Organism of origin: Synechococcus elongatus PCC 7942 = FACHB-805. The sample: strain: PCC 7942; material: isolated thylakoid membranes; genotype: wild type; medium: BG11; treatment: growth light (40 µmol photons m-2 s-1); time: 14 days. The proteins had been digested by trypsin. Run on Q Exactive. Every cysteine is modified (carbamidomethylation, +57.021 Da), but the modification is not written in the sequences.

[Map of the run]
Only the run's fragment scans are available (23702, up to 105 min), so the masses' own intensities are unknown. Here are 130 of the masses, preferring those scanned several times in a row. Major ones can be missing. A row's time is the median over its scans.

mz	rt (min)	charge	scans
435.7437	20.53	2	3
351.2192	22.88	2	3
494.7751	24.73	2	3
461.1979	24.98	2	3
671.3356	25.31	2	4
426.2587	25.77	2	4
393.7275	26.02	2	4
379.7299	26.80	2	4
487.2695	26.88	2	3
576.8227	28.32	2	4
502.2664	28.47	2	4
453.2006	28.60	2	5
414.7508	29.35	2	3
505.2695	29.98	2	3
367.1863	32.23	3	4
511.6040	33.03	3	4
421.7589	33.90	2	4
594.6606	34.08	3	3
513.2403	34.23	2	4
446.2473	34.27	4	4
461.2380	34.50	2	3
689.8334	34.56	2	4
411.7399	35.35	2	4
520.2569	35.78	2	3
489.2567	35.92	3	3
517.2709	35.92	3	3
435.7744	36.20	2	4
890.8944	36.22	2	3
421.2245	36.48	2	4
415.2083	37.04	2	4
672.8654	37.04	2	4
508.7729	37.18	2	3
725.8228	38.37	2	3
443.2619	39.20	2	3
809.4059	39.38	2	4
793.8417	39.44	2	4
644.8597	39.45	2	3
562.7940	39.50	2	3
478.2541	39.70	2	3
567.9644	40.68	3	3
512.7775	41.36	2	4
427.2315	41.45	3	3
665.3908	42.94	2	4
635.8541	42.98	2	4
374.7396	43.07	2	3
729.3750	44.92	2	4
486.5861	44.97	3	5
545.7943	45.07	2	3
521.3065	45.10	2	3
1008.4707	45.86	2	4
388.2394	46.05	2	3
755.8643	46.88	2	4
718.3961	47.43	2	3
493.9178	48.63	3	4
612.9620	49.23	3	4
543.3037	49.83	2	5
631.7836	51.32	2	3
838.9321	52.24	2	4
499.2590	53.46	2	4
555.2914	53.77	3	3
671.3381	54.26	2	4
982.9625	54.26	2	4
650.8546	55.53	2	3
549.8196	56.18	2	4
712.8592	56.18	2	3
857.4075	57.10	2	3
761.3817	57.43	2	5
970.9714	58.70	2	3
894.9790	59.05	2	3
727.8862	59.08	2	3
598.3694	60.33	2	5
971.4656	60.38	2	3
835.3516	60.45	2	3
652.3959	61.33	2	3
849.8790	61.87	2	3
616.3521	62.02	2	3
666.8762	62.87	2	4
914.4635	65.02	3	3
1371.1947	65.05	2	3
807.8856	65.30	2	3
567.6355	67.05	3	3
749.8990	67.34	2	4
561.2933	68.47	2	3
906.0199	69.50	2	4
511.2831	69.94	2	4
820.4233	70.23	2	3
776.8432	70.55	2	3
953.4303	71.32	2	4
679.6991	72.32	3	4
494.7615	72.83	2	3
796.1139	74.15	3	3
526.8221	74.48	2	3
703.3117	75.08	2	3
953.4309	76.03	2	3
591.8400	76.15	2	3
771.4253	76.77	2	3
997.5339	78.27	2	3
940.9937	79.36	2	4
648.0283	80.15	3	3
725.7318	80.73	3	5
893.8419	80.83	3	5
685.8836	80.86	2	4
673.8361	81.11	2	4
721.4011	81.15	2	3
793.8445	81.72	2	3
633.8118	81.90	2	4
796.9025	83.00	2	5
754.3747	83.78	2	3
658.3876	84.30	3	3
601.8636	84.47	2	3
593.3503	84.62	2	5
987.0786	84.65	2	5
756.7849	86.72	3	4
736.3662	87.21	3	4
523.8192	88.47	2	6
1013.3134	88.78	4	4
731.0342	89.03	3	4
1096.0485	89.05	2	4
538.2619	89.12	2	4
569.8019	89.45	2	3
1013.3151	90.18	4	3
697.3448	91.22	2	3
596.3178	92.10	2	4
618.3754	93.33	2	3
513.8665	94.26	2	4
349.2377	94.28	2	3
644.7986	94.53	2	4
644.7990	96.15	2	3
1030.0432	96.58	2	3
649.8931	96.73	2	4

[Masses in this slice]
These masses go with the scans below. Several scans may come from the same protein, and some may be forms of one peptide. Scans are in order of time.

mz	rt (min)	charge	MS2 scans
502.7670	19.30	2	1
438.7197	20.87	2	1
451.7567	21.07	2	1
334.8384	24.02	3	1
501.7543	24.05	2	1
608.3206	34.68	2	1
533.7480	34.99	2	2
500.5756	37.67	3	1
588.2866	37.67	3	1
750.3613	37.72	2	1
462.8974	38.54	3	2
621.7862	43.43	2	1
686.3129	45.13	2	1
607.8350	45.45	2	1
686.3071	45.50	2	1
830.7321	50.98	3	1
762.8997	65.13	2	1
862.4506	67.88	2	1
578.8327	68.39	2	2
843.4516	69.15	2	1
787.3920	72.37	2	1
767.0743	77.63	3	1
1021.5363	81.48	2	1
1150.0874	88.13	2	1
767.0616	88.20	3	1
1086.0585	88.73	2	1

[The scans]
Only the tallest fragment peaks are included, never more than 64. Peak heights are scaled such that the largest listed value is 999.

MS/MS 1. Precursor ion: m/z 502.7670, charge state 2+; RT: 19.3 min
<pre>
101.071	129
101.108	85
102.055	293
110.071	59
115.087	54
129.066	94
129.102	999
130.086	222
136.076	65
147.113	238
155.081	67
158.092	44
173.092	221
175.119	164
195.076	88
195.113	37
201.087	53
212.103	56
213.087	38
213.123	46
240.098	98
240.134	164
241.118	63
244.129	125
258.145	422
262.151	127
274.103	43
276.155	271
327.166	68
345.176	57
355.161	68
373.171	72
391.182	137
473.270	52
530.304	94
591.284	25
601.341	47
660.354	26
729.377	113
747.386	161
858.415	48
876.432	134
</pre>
Candidate sequences:
- KESGVIDEK (firm)
Assigned peaks: 129.102 y1-H2O; 258.145 b2; 102.055 Imm-E; 276.155 y2; 147.113 y1; 130.086 y1-NH3; 240.134 b2-H2O; 747.386 y7; 391.182 y3; 876.432 y8; 244.129 int. SGV; 729.377 b7; 101.108 a1; 373.171 y3-H2O; 327.166 b3-H2O; 241.118 b2-NH3; 345.176 b3; 858.415 b8; 274.103 int. ESG; 660.354 y6

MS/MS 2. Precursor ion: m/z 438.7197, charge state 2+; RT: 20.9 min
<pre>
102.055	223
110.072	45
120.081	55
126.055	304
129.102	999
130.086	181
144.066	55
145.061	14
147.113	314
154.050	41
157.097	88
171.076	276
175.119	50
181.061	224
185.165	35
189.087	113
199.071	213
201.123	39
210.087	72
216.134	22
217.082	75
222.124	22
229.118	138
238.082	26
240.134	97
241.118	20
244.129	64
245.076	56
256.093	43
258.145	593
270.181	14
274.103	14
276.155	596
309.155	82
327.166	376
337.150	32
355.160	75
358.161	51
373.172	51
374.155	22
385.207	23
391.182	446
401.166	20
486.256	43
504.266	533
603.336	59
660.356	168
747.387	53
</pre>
Against scan 1, the neutral mass is about 128.09 Da lighter. Shared peaks include scan 1's y1, y2, y3, y6 and y7. Shifted by that mass: that scan's b3 to 217.082 (b2 here).
Candidate sequences:
- ESGVIDEK (firm)
Assigned peaks: 129.102 y1-H2O; 276.155 y2; 258.145 y2-H2O; 504.266 y4; 391.182 y3; 147.113 y1; 102.055 a1; 199.071 b2-H2O; 130.086 y1-NH3; 660.356 y6; 229.118 int. ID; 189.087 a2; 157.097 int. GV; 217.082 b2; 355.160 b4-H2O; 244.129 int. SGV; 603.336 y5; 245.076 int. DE; 747.387 y7; 358.161 int. IDE; 373.172 b4; 256.093 b3-H2O; 486.256 b5; 201.123 int. ID-CO; 385.207 int. GVID; 374.155 y3-NH3; 274.103 b3; 270.181 int. GVI; 145.061 int. SG

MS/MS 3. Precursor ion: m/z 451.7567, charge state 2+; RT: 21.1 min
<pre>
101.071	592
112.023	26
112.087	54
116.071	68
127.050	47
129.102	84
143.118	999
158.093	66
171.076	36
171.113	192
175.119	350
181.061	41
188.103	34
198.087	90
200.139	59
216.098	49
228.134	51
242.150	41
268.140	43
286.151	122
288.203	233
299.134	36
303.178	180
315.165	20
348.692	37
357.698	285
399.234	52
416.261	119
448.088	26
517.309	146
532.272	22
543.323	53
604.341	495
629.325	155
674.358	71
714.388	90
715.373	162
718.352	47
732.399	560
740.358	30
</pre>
Candidate sequences:
- AVQSTLQR (firm)
Assigned peaks: 143.118 a2; 101.071 Imm-Q; 732.399 y6; 604.341 y5; 175.119 y1; 357.698 y6-H2O++; 171.113 b2; 303.178 y2; 715.373 y6-NH3; 517.309 y4; 286.151 y2-NH3; 416.261 y3; 198.087 int. QS-H2O; 714.388 y6-H2O; 158.093 y1-NH3; 200.139 int. VQ-CO; 112.087 Imm-R-NH3; 399.234 y3-NH3; 228.134 int. VQ; 216.098 int. QS; 242.150 int. LQ; 188.103 int. QS-CO; 315.165 int. VQS

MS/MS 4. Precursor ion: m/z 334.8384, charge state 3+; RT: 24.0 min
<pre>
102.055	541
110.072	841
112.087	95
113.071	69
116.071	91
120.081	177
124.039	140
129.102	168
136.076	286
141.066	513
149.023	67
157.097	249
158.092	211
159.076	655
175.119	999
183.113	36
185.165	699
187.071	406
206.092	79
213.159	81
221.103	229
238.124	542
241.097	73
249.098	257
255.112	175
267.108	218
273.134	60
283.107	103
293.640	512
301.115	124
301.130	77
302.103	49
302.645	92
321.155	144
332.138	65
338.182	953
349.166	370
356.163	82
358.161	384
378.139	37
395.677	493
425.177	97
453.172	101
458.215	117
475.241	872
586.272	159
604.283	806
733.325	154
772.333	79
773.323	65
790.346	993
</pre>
Candidate sequences:
- IVGEEHYR (firm)
Assigned peaks: 175.119 y1; 790.346 y6; 338.182 y2; 475.241 y3; 110.072 Imm-H; 604.283 y4; 185.165 a2; 159.076 int. GE-CO; 238.124 y3++; 102.055 Imm-E; 293.640 y4-H2O++; 395.677 y6++; 187.071 int. GE; 358.161 y5-H2O++; 136.076 Imm-Y; 249.098 int. EH-H2O; 157.097 int. VG; 267.108 int. EH; 158.092 y1-NH3; 129.102 int. VG-CO; 586.272 y4-H2O; 733.325 y5; 321.155 y2-NH3; 458.215 y3-NH3; 453.172 int. GEEH; 112.087 Imm-R-NH3; 302.645 y4++; 213.159 b2; 772.333 y6-H2O; 301.130 int. HY; 773.323 y6-NH3; 273.134 int. HY-CO

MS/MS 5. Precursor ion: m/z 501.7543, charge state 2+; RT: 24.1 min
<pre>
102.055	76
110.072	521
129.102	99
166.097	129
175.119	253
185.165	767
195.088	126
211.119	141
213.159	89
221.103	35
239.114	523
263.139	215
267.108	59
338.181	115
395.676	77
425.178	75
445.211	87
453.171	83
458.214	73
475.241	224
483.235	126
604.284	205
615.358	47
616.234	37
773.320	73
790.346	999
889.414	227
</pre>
Same neutral mass as scan 4, at another charge and at about the same time. Recurring here: that scan's b2, y1, y2, y3, y4, y6 and y6++.
Candidate sequences:
- IVGEEHYR (firm)
Assigned peaks: 790.346 y6; 185.165 a2; 239.114 int. EH-CO; 110.072 Imm-H; 175.119 y1; 889.414 y7; 475.241 y3; 604.284 y4; 338.181 y2; 213.159 b2; 445.211 y7++; 453.171 int. GEEH; 395.676 y6++; 102.055 Imm-E; 773.320 y6-NH3; 458.214 y3-NH3; 267.108 int. EH

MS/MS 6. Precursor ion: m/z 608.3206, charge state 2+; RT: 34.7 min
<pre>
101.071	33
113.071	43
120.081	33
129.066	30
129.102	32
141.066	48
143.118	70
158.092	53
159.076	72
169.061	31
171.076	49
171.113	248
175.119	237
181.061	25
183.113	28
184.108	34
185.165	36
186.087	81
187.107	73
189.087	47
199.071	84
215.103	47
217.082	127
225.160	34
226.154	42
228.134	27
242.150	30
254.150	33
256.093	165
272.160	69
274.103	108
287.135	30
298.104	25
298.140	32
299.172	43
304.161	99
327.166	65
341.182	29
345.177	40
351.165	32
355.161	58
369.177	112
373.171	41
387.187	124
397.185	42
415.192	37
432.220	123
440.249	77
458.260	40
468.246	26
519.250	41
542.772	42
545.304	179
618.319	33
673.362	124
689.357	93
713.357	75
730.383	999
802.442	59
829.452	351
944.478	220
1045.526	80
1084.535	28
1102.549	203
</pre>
Candidate sequences:
- LGTDVGQLQER (firm)
Assigned peaks: 730.383 y6; 829.452 y7; 171.113 b2; 175.119 y1; 944.478 y8; 1102.549 y10; 545.304 y4; 256.093 int. GTD-H2O; 217.082 int. TD; 673.362 y5; 387.187 b4; 432.220 y3; 369.177 b4-H2O; 274.103 int. GTD; 304.161 y2; 199.071 int. TD-H2O; 186.087 int. GQ; 1045.526 y9; 713.357 y6-NH3; 187.107 int. DV-CO; 159.076 int. GT; 143.118 a2; 272.160 b3; 158.092 y1-NH3; 141.066 int. GT-H2O; 189.087 int. TD-CO; 215.103 int. DV; 299.172 int. GQL; 542.772 y10-H2O++; 373.171 int. GTDV; 415.192 y3-NH3; 254.150 b3-H2O; 101.071 Imm-Q; 287.135 y2-NH3; 242.150 int. QL; 1084.535 y10-H2O; 468.246 b5-H2O

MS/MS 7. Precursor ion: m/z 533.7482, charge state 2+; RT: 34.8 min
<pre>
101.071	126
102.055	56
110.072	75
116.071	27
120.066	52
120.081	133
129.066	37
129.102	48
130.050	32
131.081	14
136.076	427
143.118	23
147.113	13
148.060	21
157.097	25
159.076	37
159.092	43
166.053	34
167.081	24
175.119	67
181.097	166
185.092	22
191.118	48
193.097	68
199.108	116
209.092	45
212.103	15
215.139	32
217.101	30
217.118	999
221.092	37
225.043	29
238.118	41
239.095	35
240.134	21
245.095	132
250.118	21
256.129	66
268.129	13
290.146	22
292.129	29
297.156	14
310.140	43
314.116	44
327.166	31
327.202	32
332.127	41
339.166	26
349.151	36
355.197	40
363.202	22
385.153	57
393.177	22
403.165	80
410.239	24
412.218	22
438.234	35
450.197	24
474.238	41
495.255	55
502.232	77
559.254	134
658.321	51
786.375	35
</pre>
Candidate sequences:
- M(+15.99)PSAVGYQPT (firm)
Assigned peaks: 217.118 y2; 136.076 Imm-Y; 181.097 b2-CH4SO; 559.254 b6; 245.095 b2; 101.071 Imm-Q; 199.108 y2-H2O; 403.165 b4; 502.232 b5; 193.097 int. GY-CO; 256.129 int. PSA; 385.153 b4-H2O; 102.055 y1-H2O; 495.255 b6-CH4SO; 120.066 y1; 658.321 b7-CH4SO; 129.102 int. VG-CO; 314.116 b3-H2O; 332.127 b3; 238.118 int. PSA-H2O; 474.238 a5; 355.197 int. PSAV; 159.076 int. SA; 221.092 int. GY; 349.151 int. GYQ; 786.375 b8-CH4SO; 438.234 b5-CH4SO; 327.166 y3-H2O; 217.101 a2; 292.129 int. YQ; 339.166 b4-CH4SO; 157.097 int. VG; 167.081 int. PS-H2O; 412.218 int. PSAVG; 185.092 int. PS; 131.081 int. SA-CO; 268.129 b3-CH4SO

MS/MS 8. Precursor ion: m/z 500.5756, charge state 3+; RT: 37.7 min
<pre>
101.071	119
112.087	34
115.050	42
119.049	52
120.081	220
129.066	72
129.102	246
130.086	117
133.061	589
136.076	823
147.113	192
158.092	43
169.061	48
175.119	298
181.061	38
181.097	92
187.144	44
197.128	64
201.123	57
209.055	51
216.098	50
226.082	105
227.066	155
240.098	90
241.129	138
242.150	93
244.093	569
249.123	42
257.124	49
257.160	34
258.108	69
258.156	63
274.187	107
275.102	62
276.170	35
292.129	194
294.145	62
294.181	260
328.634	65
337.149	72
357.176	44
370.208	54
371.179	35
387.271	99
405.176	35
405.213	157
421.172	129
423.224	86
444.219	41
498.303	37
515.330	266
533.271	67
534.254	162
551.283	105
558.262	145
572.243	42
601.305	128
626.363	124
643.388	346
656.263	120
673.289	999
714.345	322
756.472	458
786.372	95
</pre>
Candidate sequences:
- TREGNDLYQEFK (firm)
Assigned peaks: 673.289 b6; 136.076 Imm-Y; 714.345 y5; 294.181 y2; 129.102 y1-H2O; 120.081 Imm-F; 292.129 int. YQ; 147.113 y1; 534.254 y4-NH3; 405.213 y3-H2O; 558.262 b5; 241.129 b2-NH3; 421.172 int. YQE; 656.263 b6-NH3; 101.071 Imm-Q; 130.086 y1-NH3; 551.283 y4; 786.372 b7; 240.098 int. QE-H2O; 423.224 y3; 337.149 b6++; 258.108 int. QE; 533.271 y4-H2O; 328.634 b6-NH3++; 258.156 b2; 444.219 b4; 405.176 int. QEF; 276.170 y2-H2O; 112.087 Imm-R-NH3

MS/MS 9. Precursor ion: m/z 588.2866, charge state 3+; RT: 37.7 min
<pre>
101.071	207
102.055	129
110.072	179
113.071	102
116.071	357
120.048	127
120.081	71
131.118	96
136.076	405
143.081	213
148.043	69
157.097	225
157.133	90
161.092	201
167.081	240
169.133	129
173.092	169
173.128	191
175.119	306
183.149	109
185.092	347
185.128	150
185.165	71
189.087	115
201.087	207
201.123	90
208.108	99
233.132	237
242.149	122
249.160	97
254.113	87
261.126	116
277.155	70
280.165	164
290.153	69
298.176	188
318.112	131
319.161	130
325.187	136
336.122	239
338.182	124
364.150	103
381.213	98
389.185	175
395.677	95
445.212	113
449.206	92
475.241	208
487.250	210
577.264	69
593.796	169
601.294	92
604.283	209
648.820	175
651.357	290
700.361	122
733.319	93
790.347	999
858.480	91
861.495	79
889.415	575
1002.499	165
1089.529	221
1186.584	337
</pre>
Compared with scan 5, the neutral mass is about 760.34 Da heavier. Shared peaks include that scan's y1, y2, y3, y4, y6, y6++, y7 and y7++.
Candidate sequences:
- STM(+15.99)LQPSIVGEEHYR (firm)
Assigned peaks: 790.347 y6; 889.415 y7; 136.076 Imm-Y; 185.092 int. PS; 1186.584 y10; 175.119 y1; 167.081 int. PS-H2O; 336.122 b3; 233.132 int. M(+15.99)L-CO; 157.097 int. VG; 1089.529 y9; 604.283 y4; 475.241 y3; 101.071 Imm-Q; 161.092 a2; 173.128 int. SI-CO; 298.176 int. PSI; 110.072 Imm-H; 389.185 int. M(+15.99)LQ; 648.820 y11-H2O++; 593.796 y10++; 1002.499 y8; 280.165 int. PSI-H2O; 318.112 b3-H2O; 102.055 Imm-E; 338.182 y2; 242.149 int. LQ; 261.126 int. M(+15.99)L; 189.087 b2; 445.212 y7++; 395.677 y6++; 733.319 y5; 449.206 b4; 201.123 int. SI; 577.264 b5

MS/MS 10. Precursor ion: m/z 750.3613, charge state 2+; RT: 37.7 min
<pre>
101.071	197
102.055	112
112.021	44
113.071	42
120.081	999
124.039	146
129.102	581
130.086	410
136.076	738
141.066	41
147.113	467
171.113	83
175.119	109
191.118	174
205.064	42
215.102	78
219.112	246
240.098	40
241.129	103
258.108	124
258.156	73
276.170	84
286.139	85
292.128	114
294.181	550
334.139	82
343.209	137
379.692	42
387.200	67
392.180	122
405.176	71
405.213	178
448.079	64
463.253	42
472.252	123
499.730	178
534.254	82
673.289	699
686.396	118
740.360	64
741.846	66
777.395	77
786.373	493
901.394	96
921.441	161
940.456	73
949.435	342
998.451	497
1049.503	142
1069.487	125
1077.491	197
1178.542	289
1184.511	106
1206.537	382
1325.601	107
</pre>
The same neutral mass as scan 8, in a different charge state and at about the same time. Shared peaks include that scan's b2, b6, b7, y1 and y2.
Candidate sequences:
- TREGNDLYQEFK (firm)
Assigned peaks: 120.081 Imm-F; 136.076 Imm-Y; 673.289 b6; 129.102 y1-H2O; 294.181 y2; 786.373 b7; 147.113 y1; 130.086 y1-NH3; 1206.537 b10; 949.435 b8; 1178.542 a10; 101.071 Imm-Q; 1077.491 b9; 405.213 y3-H2O; 921.441 a8; 1049.503 a9; 258.108 int. QE; 392.180 int. DLY; 292.128 int. YQ; 102.055 Imm-E; 241.129 b2-NH3; 276.170 y2-H2O; 534.254 y4-NH3; 258.156 b2; 405.176 int. QEF; 387.200 b3; 741.846 parent-NH3++; 240.098 int. QE-H2O

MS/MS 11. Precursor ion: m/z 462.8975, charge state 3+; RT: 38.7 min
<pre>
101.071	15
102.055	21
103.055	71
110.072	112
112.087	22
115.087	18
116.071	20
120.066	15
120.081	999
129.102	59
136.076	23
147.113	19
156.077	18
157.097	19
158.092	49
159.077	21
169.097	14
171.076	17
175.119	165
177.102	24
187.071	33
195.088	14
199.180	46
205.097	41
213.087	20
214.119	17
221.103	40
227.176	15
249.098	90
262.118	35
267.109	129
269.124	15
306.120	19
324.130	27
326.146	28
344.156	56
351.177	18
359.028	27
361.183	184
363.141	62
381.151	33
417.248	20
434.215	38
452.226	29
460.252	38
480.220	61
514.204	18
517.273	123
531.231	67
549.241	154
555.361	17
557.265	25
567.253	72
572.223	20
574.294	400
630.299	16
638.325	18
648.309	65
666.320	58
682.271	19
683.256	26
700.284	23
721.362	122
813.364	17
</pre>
Candidate sequences:
- EHGGVSVFGGVGER (firm)
Assigned peaks: 120.081 Imm-F; 574.294 y6; 361.183 y3; 175.119 y1; 549.241 b6-H2O; 267.109 b2; 517.273 y5; 721.362 y7; 110.072 Imm-H; 249.098 b2-H2O; 567.253 b6; 648.309 b7-H2O; 363.141 b4-H2O; 480.220 b5; 129.102 int. GV-CO; 666.320 b7; 344.156 y3-NH3; 158.092 y1-NH3; 205.097 int. FG; 460.252 y4; 262.118 int. FGG; 381.151 b4; 187.071 int. GE; 452.226 a5; 324.130 b3; 557.265 y6-NH3; 177.102 int. FG-CO; 112.087 Imm-R-NH3; 102.055 a1; 159.077 int. GE-CO; 157.097 int. GV; 306.120 b3-H2O; 351.177 int. HGGV; 638.325 a7; 214.119 int. GGV; 195.088 int. HG

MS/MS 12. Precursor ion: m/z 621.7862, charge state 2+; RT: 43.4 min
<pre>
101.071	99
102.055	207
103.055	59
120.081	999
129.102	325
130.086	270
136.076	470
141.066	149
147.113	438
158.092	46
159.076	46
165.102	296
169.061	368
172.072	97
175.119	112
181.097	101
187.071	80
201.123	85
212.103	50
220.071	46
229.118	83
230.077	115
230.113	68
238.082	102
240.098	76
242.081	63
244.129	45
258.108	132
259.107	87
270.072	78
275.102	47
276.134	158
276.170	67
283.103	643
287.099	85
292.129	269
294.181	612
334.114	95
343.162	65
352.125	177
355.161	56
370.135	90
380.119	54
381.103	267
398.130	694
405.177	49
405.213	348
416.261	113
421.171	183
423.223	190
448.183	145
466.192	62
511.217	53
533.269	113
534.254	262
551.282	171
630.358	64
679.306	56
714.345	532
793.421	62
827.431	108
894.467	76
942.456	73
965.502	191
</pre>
Compared with scan 8, this peptide measures about 257.15 Da lighter. Recurring here: scan 8's y1, y2, y3, y4 and y5. Shifted by that mass: scan 8's b4 to 187.071 (b2 here).
Candidate sequences:
- EGNDLYQEFK (firm)
Assigned peaks: 120.081 Imm-F; 398.130 b4-H2O; 283.103 b3-H2O; 294.181 y2; 714.345 y5; 136.076 Imm-Y; 147.113 y1; 169.061 b2-H2O; 405.213 y3-H2O; 129.102 y1-H2O; 130.086 y1-NH3; 292.129 int. YQ; 534.254 y4-NH3; 102.055 a1; 423.223 y3; 421.171 int. YQE; 551.282 y4; 258.108 int. QE; 230.077 int. ND; 533.269 y4-H2O; 827.431 y6; 101.071 Imm-Q; 172.072 int. GN; 287.099 int. GND; 201.123 int. DL-CO; 229.118 int. DL; 187.071 b2; 240.098 int. QE-H2O; 942.456 y7; 230.113 int. QE-CO; 276.170 y2-H2O; 343.162 int. NDL; 511.217 b5-H2O; 405.177 int. QEF; 159.076 a2
Probably mixed in: FQATYVDQLR/2 at m/z 620.82, with 175.119 y1; 276.134 b2; 416.261 y3; 630.358 y5; 793.421 y6; 894.467 y7; 965.502 y8

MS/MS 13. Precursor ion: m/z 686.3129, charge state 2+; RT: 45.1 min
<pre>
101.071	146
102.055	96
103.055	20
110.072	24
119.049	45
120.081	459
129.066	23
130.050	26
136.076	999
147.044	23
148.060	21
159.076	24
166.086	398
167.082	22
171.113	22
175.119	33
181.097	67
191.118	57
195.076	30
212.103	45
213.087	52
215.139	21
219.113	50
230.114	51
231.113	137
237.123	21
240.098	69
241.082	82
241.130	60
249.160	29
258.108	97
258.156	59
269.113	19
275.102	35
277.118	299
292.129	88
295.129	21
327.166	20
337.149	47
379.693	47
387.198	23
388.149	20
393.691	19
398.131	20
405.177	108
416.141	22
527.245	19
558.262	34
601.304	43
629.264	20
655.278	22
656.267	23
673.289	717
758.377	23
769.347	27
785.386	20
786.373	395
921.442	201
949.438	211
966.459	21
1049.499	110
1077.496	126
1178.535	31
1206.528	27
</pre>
Against scan 8, the neutral mass is about 128.09 Da lighter. Shared peaks include scan 8's b2, b5, b6, b6++ and b7. Moved by the same mass: that scan's y2 to 166.086 (y1 here), y3 to 295.129 (y2 here).
Candidate sequences:
- TREGNDLYQEF (firm)
Assigned peaks: 136.076 Imm-Y; 673.289 b6; 120.081 Imm-F; 166.086 y1; 786.373 b7; 277.118 y2-H2O; 949.438 b8; 921.442 a8; 101.071 Imm-Q; 1077.496 b9; 1049.499 a9; 405.177 y3-H2O; 258.108 int. QE; 102.055 Imm-E; 292.129 int. YQ; 240.098 int. QE-H2O; 241.130 b2-NH3; 258.156 b2; 230.114 int. QE-CO; 337.149 b6++; 558.262 b5; 1178.535 a10; 1206.528 b10; 769.347 b7-NH3; 387.198 b3; 758.377 a7; 656.267 b6-NH3; 416.141 int. EGND; 655.278 b6-H2O; 295.129 y2; 393.691 b7++

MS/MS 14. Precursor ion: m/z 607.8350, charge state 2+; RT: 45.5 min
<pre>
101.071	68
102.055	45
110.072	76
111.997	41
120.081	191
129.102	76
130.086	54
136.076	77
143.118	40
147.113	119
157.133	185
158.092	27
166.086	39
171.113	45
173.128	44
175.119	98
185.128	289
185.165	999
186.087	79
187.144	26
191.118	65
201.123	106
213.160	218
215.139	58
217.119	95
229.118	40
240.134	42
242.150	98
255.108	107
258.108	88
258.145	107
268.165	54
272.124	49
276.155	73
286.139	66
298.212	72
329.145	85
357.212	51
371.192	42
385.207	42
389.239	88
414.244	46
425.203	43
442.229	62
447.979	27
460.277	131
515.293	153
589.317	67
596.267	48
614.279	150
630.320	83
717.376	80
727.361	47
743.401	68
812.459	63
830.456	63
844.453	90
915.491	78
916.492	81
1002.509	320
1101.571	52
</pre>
Candidate sequences:
- LVGDIQEAIEK (firm)
Assigned peaks: 185.165 a2; 1002.509 y9; 185.128 int. AI; 213.160 b2; 157.133 int. AI-CO; 460.277 y4; 147.113 y1; 258.145 y2-H2O; 201.123 int. DI-CO; 242.150 int. IQ; 389.239 y3; 258.108 int. QE; 329.145 int. QEA; 717.376 y6; 129.102 y1-H2O; 276.155 y2; 101.071 Imm-Q; 589.317 y5; 286.139 int. GDI; 830.456 y7; 812.459 y7-H2O; 442.229 int. IQEA; 130.086 y1-NH3; 1101.571 y10; 357.212 a4; 272.124 int. VGD; 102.055 Imm-E; 385.207 b4; 371.192 int. IQE; 229.118 int. DI

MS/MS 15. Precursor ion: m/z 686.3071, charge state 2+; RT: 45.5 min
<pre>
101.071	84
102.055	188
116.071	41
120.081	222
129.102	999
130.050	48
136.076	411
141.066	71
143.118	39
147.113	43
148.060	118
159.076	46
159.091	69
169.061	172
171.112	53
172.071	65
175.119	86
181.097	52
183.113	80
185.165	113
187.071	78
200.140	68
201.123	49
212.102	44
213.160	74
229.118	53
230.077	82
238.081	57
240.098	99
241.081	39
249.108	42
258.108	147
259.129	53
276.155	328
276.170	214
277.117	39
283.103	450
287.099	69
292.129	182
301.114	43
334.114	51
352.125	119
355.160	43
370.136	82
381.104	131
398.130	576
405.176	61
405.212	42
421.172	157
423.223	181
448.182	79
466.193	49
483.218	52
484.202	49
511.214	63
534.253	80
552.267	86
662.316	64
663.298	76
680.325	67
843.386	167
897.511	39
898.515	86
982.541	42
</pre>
Against scan 12, the neutral mass is about 129.04 Da heavier. Shared peaks include that scan's b2. Shifted by that mass: scan 12's y1 to 276.155 (y2 here), y2 to 423.223 (y3 here), y3 to 552.267 (y4 here), y4 to 680.325 (y5 here), y5 to 843.386 (y6 here).
Candidate sequences:
- EGNDLYQEFKE (firm)
Assigned peaks: 398.130 b4-H2O; 283.103 b3-H2O; 136.076 Imm-Y; 276.155 y2; 120.081 Imm-F; 276.170 int. FK; 102.055 a1; 292.129 int. YQ; 423.223 y3; 169.061 b2-H2O; 843.386 y6; 421.172 int. YQE; 258.108 int. QE; 148.060 y1; 240.098 int. QE-H2O; 552.267 y4; 101.071 Imm-Q; 230.077 int. ND; 534.253 y4-H2O; 187.071 b2; 663.298 y5-NH3; 287.099 int. GND; 680.325 y5; 172.071 int. GN; 662.316 y5-H2O; 511.214 b5-H2O; 405.176 int. QEF; 229.118 int. DL; 259.129 y2-NH3; 201.123 int. DL-CO; 130.050 y1-H2O; 159.076 a2; 301.114 b3; 405.212 y3-H2O; 277.117 int. EF

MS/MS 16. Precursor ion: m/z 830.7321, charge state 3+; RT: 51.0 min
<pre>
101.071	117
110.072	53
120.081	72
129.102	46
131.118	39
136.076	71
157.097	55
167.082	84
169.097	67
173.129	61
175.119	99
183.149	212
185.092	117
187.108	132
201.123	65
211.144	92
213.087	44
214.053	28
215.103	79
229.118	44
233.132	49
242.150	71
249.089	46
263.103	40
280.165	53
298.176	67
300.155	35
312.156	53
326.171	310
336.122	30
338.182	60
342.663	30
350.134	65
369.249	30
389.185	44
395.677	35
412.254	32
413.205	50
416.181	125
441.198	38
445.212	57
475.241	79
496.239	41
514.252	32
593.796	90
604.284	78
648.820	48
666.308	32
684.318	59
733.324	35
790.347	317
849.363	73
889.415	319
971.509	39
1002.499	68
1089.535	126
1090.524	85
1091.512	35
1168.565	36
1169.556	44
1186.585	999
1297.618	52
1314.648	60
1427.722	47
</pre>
Relative to scan 9, this peptide measures about 727.34 Da heavier. Shared peaks include that scan's y6, y6++, y7, y7++, y8, y9, y10 and y10++.
Candidate sequences:
- VDPLDSTSTM(+15.99)LQPSIVGEEHYR (firm)
Assigned peaks: 1186.585 y10; 889.415 y7; 790.347 y6; 326.171 int. DPL; 183.149 int. PL-CO; 187.108 a2; 1089.535 y9; 185.092 int. PS; 101.071 Imm-Q; 175.119 y1; 211.144 int. PL; 593.796 y10++; 167.082 int. PS-H2O; 475.241 y3; 215.103 b2; 604.284 y4; 136.076 Imm-Y; 242.150 int. LQ; 1002.499 y8; 298.176 int. PSI; 201.123 int. SI; 173.129 int. SI-CO; 1314.648 y11; 338.182 y2; 445.212 y7++; 157.097 int. VG; 312.156 b3; 280.165 int. PSI-H2O; 110.072 Imm-H; 1297.618 y11-NH3; 413.205 int. PLDS; 648.820 y11-H2O++; 1427.722 y12; 129.102 int. VG-CO; 249.089 int. TM(+15.99); 213.087 int. DP; 229.118 int. LD; 389.185 int. M(+15.99)LQ; 1169.556 y10-NH3; 441.198 int. DPLD; 1168.565 y10-H2O; 733.324 y5; 395.677 y6++; 514.252 int. PLDST; 336.122 int. STM(+15.99)

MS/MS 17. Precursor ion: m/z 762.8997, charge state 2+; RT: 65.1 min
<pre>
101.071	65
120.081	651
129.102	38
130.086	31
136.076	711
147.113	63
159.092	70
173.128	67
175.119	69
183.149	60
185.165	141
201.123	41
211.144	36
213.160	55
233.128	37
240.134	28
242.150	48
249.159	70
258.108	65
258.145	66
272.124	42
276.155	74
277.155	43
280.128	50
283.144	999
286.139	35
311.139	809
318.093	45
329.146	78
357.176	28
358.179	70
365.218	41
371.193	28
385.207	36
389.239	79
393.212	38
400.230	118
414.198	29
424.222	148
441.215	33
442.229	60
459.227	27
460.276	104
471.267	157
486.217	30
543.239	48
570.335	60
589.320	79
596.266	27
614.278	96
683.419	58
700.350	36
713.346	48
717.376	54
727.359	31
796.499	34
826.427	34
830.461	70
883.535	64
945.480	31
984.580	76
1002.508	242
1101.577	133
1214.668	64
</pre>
Relative to scan 14, this peptide measures about 310.13 Da heavier. The peaks in common include scan 14's y2, y3, y4, y5, y6, y7, y9 and y10.
Candidate sequences:
- FYLVGDIQEAIEK (firm)
Assigned peaks: 283.144 a2; 311.139 b2; 136.076 Imm-Y; 120.081 Imm-F; 1002.508 y9; 424.222 b3; 185.165 int. LV-CO; 1101.577 y10; 460.276 y4; 389.239 y3; 589.320 y5; 329.146 int. QEA; 276.155 y2; 249.159 int. YL-CO; 830.461 y7; 258.145 y2-H2O; 101.071 Imm-Q; 258.108 int. QE; 1214.668 y11; 147.113 y1; 442.229 int. IQEA; 213.160 int. LV; 717.376 y6; 242.150 int. IQ; 277.155 int. YL; 272.124 int. VGD; 129.102 y1-H2O; 700.350 y6-NH3; 385.207 int. LVGD; 286.139 int. GDI; 945.480 y8; 130.086 y1-NH3; 486.217 int. DIQE; 414.198 int. GDIQ; 357.176 int. DIQ; 371.193 int. IQE

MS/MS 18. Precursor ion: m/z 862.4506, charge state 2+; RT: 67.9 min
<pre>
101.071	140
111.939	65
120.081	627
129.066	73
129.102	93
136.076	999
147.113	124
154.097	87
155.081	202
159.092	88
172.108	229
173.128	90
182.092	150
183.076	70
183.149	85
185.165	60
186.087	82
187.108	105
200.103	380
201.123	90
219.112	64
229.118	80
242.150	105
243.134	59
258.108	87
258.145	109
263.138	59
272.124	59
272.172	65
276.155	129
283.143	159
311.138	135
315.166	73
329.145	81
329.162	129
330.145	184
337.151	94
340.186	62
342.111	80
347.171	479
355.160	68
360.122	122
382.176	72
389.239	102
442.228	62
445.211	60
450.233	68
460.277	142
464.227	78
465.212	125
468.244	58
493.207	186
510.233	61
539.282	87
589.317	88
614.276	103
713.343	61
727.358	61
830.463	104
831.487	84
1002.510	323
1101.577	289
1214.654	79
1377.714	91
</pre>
Against scan 17, this peptide measures about 199.10 Da heavier. Shared peaks include scan 17's y2, y3, y4, y5, y7, y9, y10 and y11. Moved by the same mass: scan 17's b2 to 510.233 (b4 here).
Candidate sequences:
- QAFYLVGDIQEAIEK (firm)
Assigned peaks: 136.076 Imm-Y; 120.081 Imm-F; 347.171 b3; 200.103 b2; 1002.510 y9; 1101.577 y10; 172.108 a2; 493.207 b4-NH3; 330.145 b3-NH3; 283.143 int. FY-CO; 182.092 b2-H2O; 460.277 y4; 101.071 a1; 311.138 int. FY; 276.155 y2; 329.162 b3-H2O; 147.113 y1; 258.145 y2-H2O; 242.150 int. IQ; 830.463 y7; 389.239 y3; 129.102 y1-H2O; 1377.714 y12; 201.123 int. DI-CO; 589.317 y5; 258.108 int. QE; 329.145 int. QEA; 229.118 int. DI; 1214.654 y11; 382.176 int. AFY; 183.076 b2-NH3; 219.112 int. AF; 442.228 int. IQEA; 510.233 b4; 243.134 int. IE; 272.124 int. VGD

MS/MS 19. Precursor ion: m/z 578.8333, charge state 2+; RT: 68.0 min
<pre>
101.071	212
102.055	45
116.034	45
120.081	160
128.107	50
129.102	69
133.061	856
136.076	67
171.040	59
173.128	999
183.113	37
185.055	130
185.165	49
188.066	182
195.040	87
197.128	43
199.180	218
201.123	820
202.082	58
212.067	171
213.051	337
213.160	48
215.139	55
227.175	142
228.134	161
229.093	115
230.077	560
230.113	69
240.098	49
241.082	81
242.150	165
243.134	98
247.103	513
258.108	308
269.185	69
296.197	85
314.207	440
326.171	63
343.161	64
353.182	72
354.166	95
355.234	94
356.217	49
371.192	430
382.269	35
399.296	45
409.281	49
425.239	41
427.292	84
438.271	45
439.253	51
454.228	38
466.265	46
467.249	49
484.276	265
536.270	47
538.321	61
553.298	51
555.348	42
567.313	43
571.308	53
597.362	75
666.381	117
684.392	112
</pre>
Candidate sequences:
- TVLIQELINN (firm)
Assigned peaks: 173.128 a2; 133.061 y1; 201.123 b2; 230.077 y2-NH3; 247.103 y2; 314.207 b3; 371.192 int. IQE; 258.108 int. QE; 484.276 int. LIQE; 199.180 int. LI-CO; 101.071 Imm-Q; 242.150 int. IQ; 228.134 int. IN; 227.175 int. LI; 666.381 b6-H2O; 229.093 y2-H2O; 684.392 b6; 243.134 int. EL; 355.234 int. LIQ; 296.197 b3-H2O; 427.292 b4; 353.182 int. IQE-H2O; 230.113 int. QE-CO; 343.161 y3-NH3; 538.321 b5-NH3; 215.139 int. EL-CO; 240.098 int. QE-H2O; 185.165 int. VL-CO; 409.281 b4-H2O; 356.217 int. ELI; 213.160 int. VL; 102.055 Imm-E; 116.034 y1-NH3; 399.296 a4; 555.348 b5; 183.113 b2-H2O

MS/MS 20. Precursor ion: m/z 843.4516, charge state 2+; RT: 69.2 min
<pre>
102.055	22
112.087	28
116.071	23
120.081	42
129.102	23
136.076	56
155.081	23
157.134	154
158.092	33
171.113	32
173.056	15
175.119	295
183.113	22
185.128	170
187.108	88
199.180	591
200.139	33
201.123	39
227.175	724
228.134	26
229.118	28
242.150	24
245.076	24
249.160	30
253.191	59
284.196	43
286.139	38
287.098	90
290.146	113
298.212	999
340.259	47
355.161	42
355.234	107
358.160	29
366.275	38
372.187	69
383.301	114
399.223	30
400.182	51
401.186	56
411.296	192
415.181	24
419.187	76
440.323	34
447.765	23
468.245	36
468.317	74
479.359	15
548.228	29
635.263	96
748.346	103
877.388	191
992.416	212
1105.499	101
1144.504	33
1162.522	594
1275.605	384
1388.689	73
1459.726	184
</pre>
Candidate sequences:
- IIAILGLDELSEEDR (firm)
Assigned peaks: 298.212 b3; 227.175 b2; 1162.522 y10; 199.180 a2; 1275.605 y11; 175.119 y1; 992.416 y8; 411.296 b4; 877.388 y7; 1459.726 y13; 185.128 int. IA; 157.134 int. IA-CO; 383.301 a4; 290.146 y2; 355.234 int. AILG; 748.346 y6; 1105.499 y9; 635.263 y5; 419.187 y3; 1388.689 y12; 284.196 int. ILG; 201.123 int. LS; 286.139 int. GLD; 158.092 y1-NH3; 1144.504 y10-H2O; 171.113 int. LG; 399.223 int. LGLD; 358.160 int. LDE; 548.228 y4; 112.087 Imm-R-NH3; 229.118 int. LD; 245.076 int. DE; 415.181 int. GLDE; 183.113 int. LS-H2O; 102.055 Imm-E

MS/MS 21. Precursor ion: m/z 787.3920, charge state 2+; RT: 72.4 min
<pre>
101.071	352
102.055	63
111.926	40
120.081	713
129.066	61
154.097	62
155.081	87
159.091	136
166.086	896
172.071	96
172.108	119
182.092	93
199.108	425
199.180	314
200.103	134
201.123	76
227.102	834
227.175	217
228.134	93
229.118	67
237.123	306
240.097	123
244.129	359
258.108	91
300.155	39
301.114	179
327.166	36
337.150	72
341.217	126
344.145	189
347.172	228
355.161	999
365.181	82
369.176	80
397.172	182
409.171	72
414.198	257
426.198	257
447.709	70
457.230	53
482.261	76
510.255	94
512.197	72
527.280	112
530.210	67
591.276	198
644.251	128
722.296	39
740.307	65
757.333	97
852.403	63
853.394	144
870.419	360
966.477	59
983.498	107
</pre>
Candidate sequences:
- ILNGELDDLPEQAF (firm)
Assigned peaks: 355.161 int. PEQ; 166.086 y1; 120.081 Imm-F; 870.419 b8; 101.071 Imm-Q; 199.180 a2; 237.123 y2; 426.198 int. PEQA; 414.198 int. LNGE; 347.172 y3-H2O; 227.175 b2; 591.276 y5; 344.145 int. LDD; 301.114 int. NGE; 853.394 b8-NH3; 341.217 b3; 527.280 b5; 983.498 b9; 510.255 b5-NH3; 365.181 y3; 337.150 int. PEQ-H2O; 852.403 b8-H2O; 102.055 Imm-E; 966.477 b9-NH3; 457.230 int. LDDL; 300.155 int. GEL

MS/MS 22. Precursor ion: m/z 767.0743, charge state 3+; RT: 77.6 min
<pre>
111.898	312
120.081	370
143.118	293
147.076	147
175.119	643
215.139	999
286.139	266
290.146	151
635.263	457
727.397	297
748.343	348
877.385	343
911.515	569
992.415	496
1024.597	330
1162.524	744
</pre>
Against scan 20, this peptide measures about 613.31 Da heavier. The peaks in common include scan 20's y1, y2, y5, y6, y7, y8 and y10. Moved by the same mass: that scan's b3 to 911.515 (b8 here), b4 to 1024.597 (b9 here).
Candidate sequences:
- KELQDIIAILGLDELSEEDR (firm)
Assigned peaks: 1162.524 y10; 175.119 y1; 911.515 b8; 992.415 y8; 635.263 y5; 748.343 y6; 877.385 y7; 1024.597 b9; 727.397 b6; 286.139 int. GLD; 290.146 y2

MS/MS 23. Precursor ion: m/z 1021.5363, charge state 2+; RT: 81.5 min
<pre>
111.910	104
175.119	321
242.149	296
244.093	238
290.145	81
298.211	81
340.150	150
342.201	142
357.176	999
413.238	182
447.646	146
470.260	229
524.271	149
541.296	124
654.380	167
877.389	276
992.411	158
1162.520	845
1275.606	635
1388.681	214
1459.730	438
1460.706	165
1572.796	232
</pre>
Relative to scan 22, this peptide measures about 257.14 Da lighter. Shared peaks include that scan's y1, y2, y7, y8 and y10. Moved by the same mass: that scan's b6 to 470.260 (b4 here), b8 to 654.380 (b6 here).
Candidate sequences:
- LQDIIAILGLDELSEEDR (firm)
Assigned peaks: 357.176 b3; 1162.520 y10; 1275.606 y11; 1459.730 y13; 175.119 y1; 242.149 b2; 877.389 y7; 244.093 int. QD; 1572.796 y14; 470.260 b4; 1388.681 y12; 413.238 int. DIIA; 654.380 b6; 992.411 y8; 340.150 b3-NH3; 342.201 int. DII; 298.211 int. IIA; 290.145 y2

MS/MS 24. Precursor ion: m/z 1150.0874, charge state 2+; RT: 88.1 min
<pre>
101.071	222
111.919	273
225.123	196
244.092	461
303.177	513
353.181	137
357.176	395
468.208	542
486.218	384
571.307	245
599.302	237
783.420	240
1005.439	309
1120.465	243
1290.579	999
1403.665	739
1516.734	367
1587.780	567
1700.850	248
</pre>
Candidate sequences:
- ELQDIIAILGLDELSEEDRQ (good)
Assigned peaks: 1290.579 y11; 1403.665 y12; 1587.780 y14; 468.208 b4-H2O; 303.177 y2; 244.092 int. QD; 357.176 int. LQD; 486.218 b4; 1516.734 y13; 1005.439 y8; 1700.850 y15; 571.307 a5; 1120.465 y9; 783.420 b7; 599.302 b5; 101.071 Imm-Q; 225.123 b2-H2O; 353.181 b3-H2O

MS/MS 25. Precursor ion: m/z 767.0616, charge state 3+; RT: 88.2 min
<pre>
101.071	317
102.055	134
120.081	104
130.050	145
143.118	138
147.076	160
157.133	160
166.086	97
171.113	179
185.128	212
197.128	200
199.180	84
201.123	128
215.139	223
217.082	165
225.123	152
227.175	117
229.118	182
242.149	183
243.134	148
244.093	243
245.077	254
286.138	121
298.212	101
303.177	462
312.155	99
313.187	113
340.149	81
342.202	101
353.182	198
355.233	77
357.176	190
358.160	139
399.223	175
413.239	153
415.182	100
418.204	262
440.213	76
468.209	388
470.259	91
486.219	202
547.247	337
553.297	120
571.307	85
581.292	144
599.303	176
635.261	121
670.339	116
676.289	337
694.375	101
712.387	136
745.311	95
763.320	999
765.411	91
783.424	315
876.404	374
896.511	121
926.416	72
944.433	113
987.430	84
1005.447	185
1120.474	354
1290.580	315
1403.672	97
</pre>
The same neutral mass as scan 24, at another charge and at about the same time. Recurring here: that scan's b4, b5, b7, y2, y8, y9, y11 and y12.
Candidate sequences:
- ELQDIIAILGLDELSEEDRQ (firm)
Assigned peaks: 763.320 y6; 303.177 y2; 468.209 b4-H2O; 876.404 y7; 1120.474 y9; 676.289 y5; 547.247 y4; 101.071 Imm-Q; 783.424 b7; 1290.580 y11; 418.204 y3; 245.077 int. DE; 244.093 int. QD; 215.139 a2; 185.128 int. IA; 486.219 b4; 353.182 b3-H2O; 357.176 int. LQD; 1005.447 y8; 242.149 int. LQ; 229.118 int. DI; 171.113 int. LG; 599.303 b5; 399.223 int. LGLD; 217.082 int. SE; 157.133 int. IA-CO; 147.076 y1; 413.239 int. DIIA; 225.123 b2-H2O; 243.134 b2; 130.050 y1-NH3; 581.292 b5-H2O; 358.160 int. LDE; 143.118 int. LG-CO; 712.387 b6; 102.055 a1; 201.123 int. LS; 286.138 int. GLD; 896.511 b8; 227.175 int. II; 298.212 int. IIA; 342.202 int. DII; 694.375 b6-H2O; 415.182 int. GLDE; 1403.672 y12; 745.311 y6-H2O; 470.259 int. LQDI; 765.411 b7-H2O; 571.307 a5; 987.430 y8-H2O; 199.180 int. II-CO; 340.149 int. LDE-H2O; 355.233 int. AILG

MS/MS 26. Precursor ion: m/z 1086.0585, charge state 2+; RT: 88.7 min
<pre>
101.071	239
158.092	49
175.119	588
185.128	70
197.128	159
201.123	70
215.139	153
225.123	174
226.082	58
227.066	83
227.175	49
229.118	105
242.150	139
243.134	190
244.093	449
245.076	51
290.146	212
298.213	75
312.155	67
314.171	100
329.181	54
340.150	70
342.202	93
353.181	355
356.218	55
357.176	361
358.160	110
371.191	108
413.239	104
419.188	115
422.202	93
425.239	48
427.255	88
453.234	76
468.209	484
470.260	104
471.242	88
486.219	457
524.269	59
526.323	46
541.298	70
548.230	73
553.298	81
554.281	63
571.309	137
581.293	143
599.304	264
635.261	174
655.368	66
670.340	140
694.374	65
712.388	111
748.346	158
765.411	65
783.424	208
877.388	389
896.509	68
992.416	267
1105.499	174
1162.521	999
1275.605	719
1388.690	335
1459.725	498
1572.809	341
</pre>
Compared with scan 24, the neutral mass is about 128.06 Da lighter. The peaks in common include that scan's b4, b5 and b7. Moved by the same mass: that scan's y2 to 175.119 (y1 here), y8 to 877.388 (y7 here), y9 to 992.416 (y8 here), y11 to 1162.521 (y10 here), y12 to 1275.605 (y11 here).
Candidate sequences:
- ELQDIIAILGLDELSEEDR (firm)
Assigned peaks: 1162.521 y10; 1275.605 y11; 175.119 y1; 1459.725 y13; 468.209 b4-H2O; 486.219 b4; 244.093 int. QD; 877.388 y7; 357.176 int. LQD; 353.181 b3-H2O; 1572.809 y14; 1388.690 y12; 992.416 y8; 599.304 b5; 101.071 Imm-Q; 290.146 y2; 783.424 b7; 243.134 b2; 1105.499 y9; 225.123 b2-H2O; 635.261 y5; 748.346 y6; 215.139 a2; 581.293 b5-H2O; 242.150 int. LQ; 571.309 a5; 419.188 y3; 712.388 b6; 358.160 int. LDE; 371.191 b3; 229.118 int. DI; 470.260 int. LQDI; 413.239 int. DIIA; 342.202 int. DII; 471.242 int. LDEL; 227.066 int. DE-H2O; 298.213 int. IIA; 548.230 y4; 185.128 int. IA; 340.150 int. LDE-H2O; 201.123 int. LS; 896.509 b8; 694.374 b6-H2O; 765.411 b7-H2O; 245.076 int. DE; 227.175 int. II; 158.092 y1-NH3

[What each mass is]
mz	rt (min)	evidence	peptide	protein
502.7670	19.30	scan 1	KESGVIDEK	atpD
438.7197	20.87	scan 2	ESGVIDEK	atpD
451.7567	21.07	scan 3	AVQSTLQR	atpD
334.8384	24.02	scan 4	IVGEEHYR	atpD
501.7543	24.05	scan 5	IVGEEHYR	atpD
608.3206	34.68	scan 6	LGTDVGQLQER	atpD
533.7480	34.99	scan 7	M(+15.99)PSAVGYQPT	atpD
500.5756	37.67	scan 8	TREGNDLYQEFK	atpD
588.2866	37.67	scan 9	STM(+15.99)LQPSIVGEEHYR	atpD
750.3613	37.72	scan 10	TREGNDLYQEFK	atpD
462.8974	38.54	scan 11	EHGGVSVFGGVGER	atpD
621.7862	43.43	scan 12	EGNDLYQEFK	atpD
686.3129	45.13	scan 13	TREGNDLYQEF	atpD
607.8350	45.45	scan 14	LVGDIQEAIEK	atpD
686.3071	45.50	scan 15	EGNDLYQEFKE	atpD
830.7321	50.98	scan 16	VDPLDSTSTM(+15.99)LQPSIVGEEHYR	atpD
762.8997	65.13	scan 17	FYLVGDIQEAIEK	atpD
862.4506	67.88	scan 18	QAFYLVGDIQEAIEK	atpD
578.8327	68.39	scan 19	TVLIQELINN	atpD
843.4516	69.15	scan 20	IIAILGLDELSEEDR	atpD
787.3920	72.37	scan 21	ILNGELDDLPEQAF	atpD
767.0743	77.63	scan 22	KELQDIIAILGLDELSEEDR	atpD
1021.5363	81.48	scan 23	LQDIIAILGLDELSEEDR	atpD
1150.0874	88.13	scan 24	ELQDIIAILGLDELSEEDRQ	atpD
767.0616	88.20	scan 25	ELQDIIAILGLDELSEEDRQ	atpD
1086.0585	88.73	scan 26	ELQDIIAILGLDELSEEDR	atpD

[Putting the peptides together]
- Scans 1, 2, 3, 4, 5, 6, 7, 8, 9, 10, 11, 12, 13, 14, 15, 16, 17, 18, 19, 20, 21, 22, 23, 24, 25 and 26: 23 peptides of ATP synthase subunit beta (atpD, Q31KS4). These scans cover residues 169-178, 182-215, 282-302, 355-376, 380-387, 389-409 and 451-476 of its 484 residues.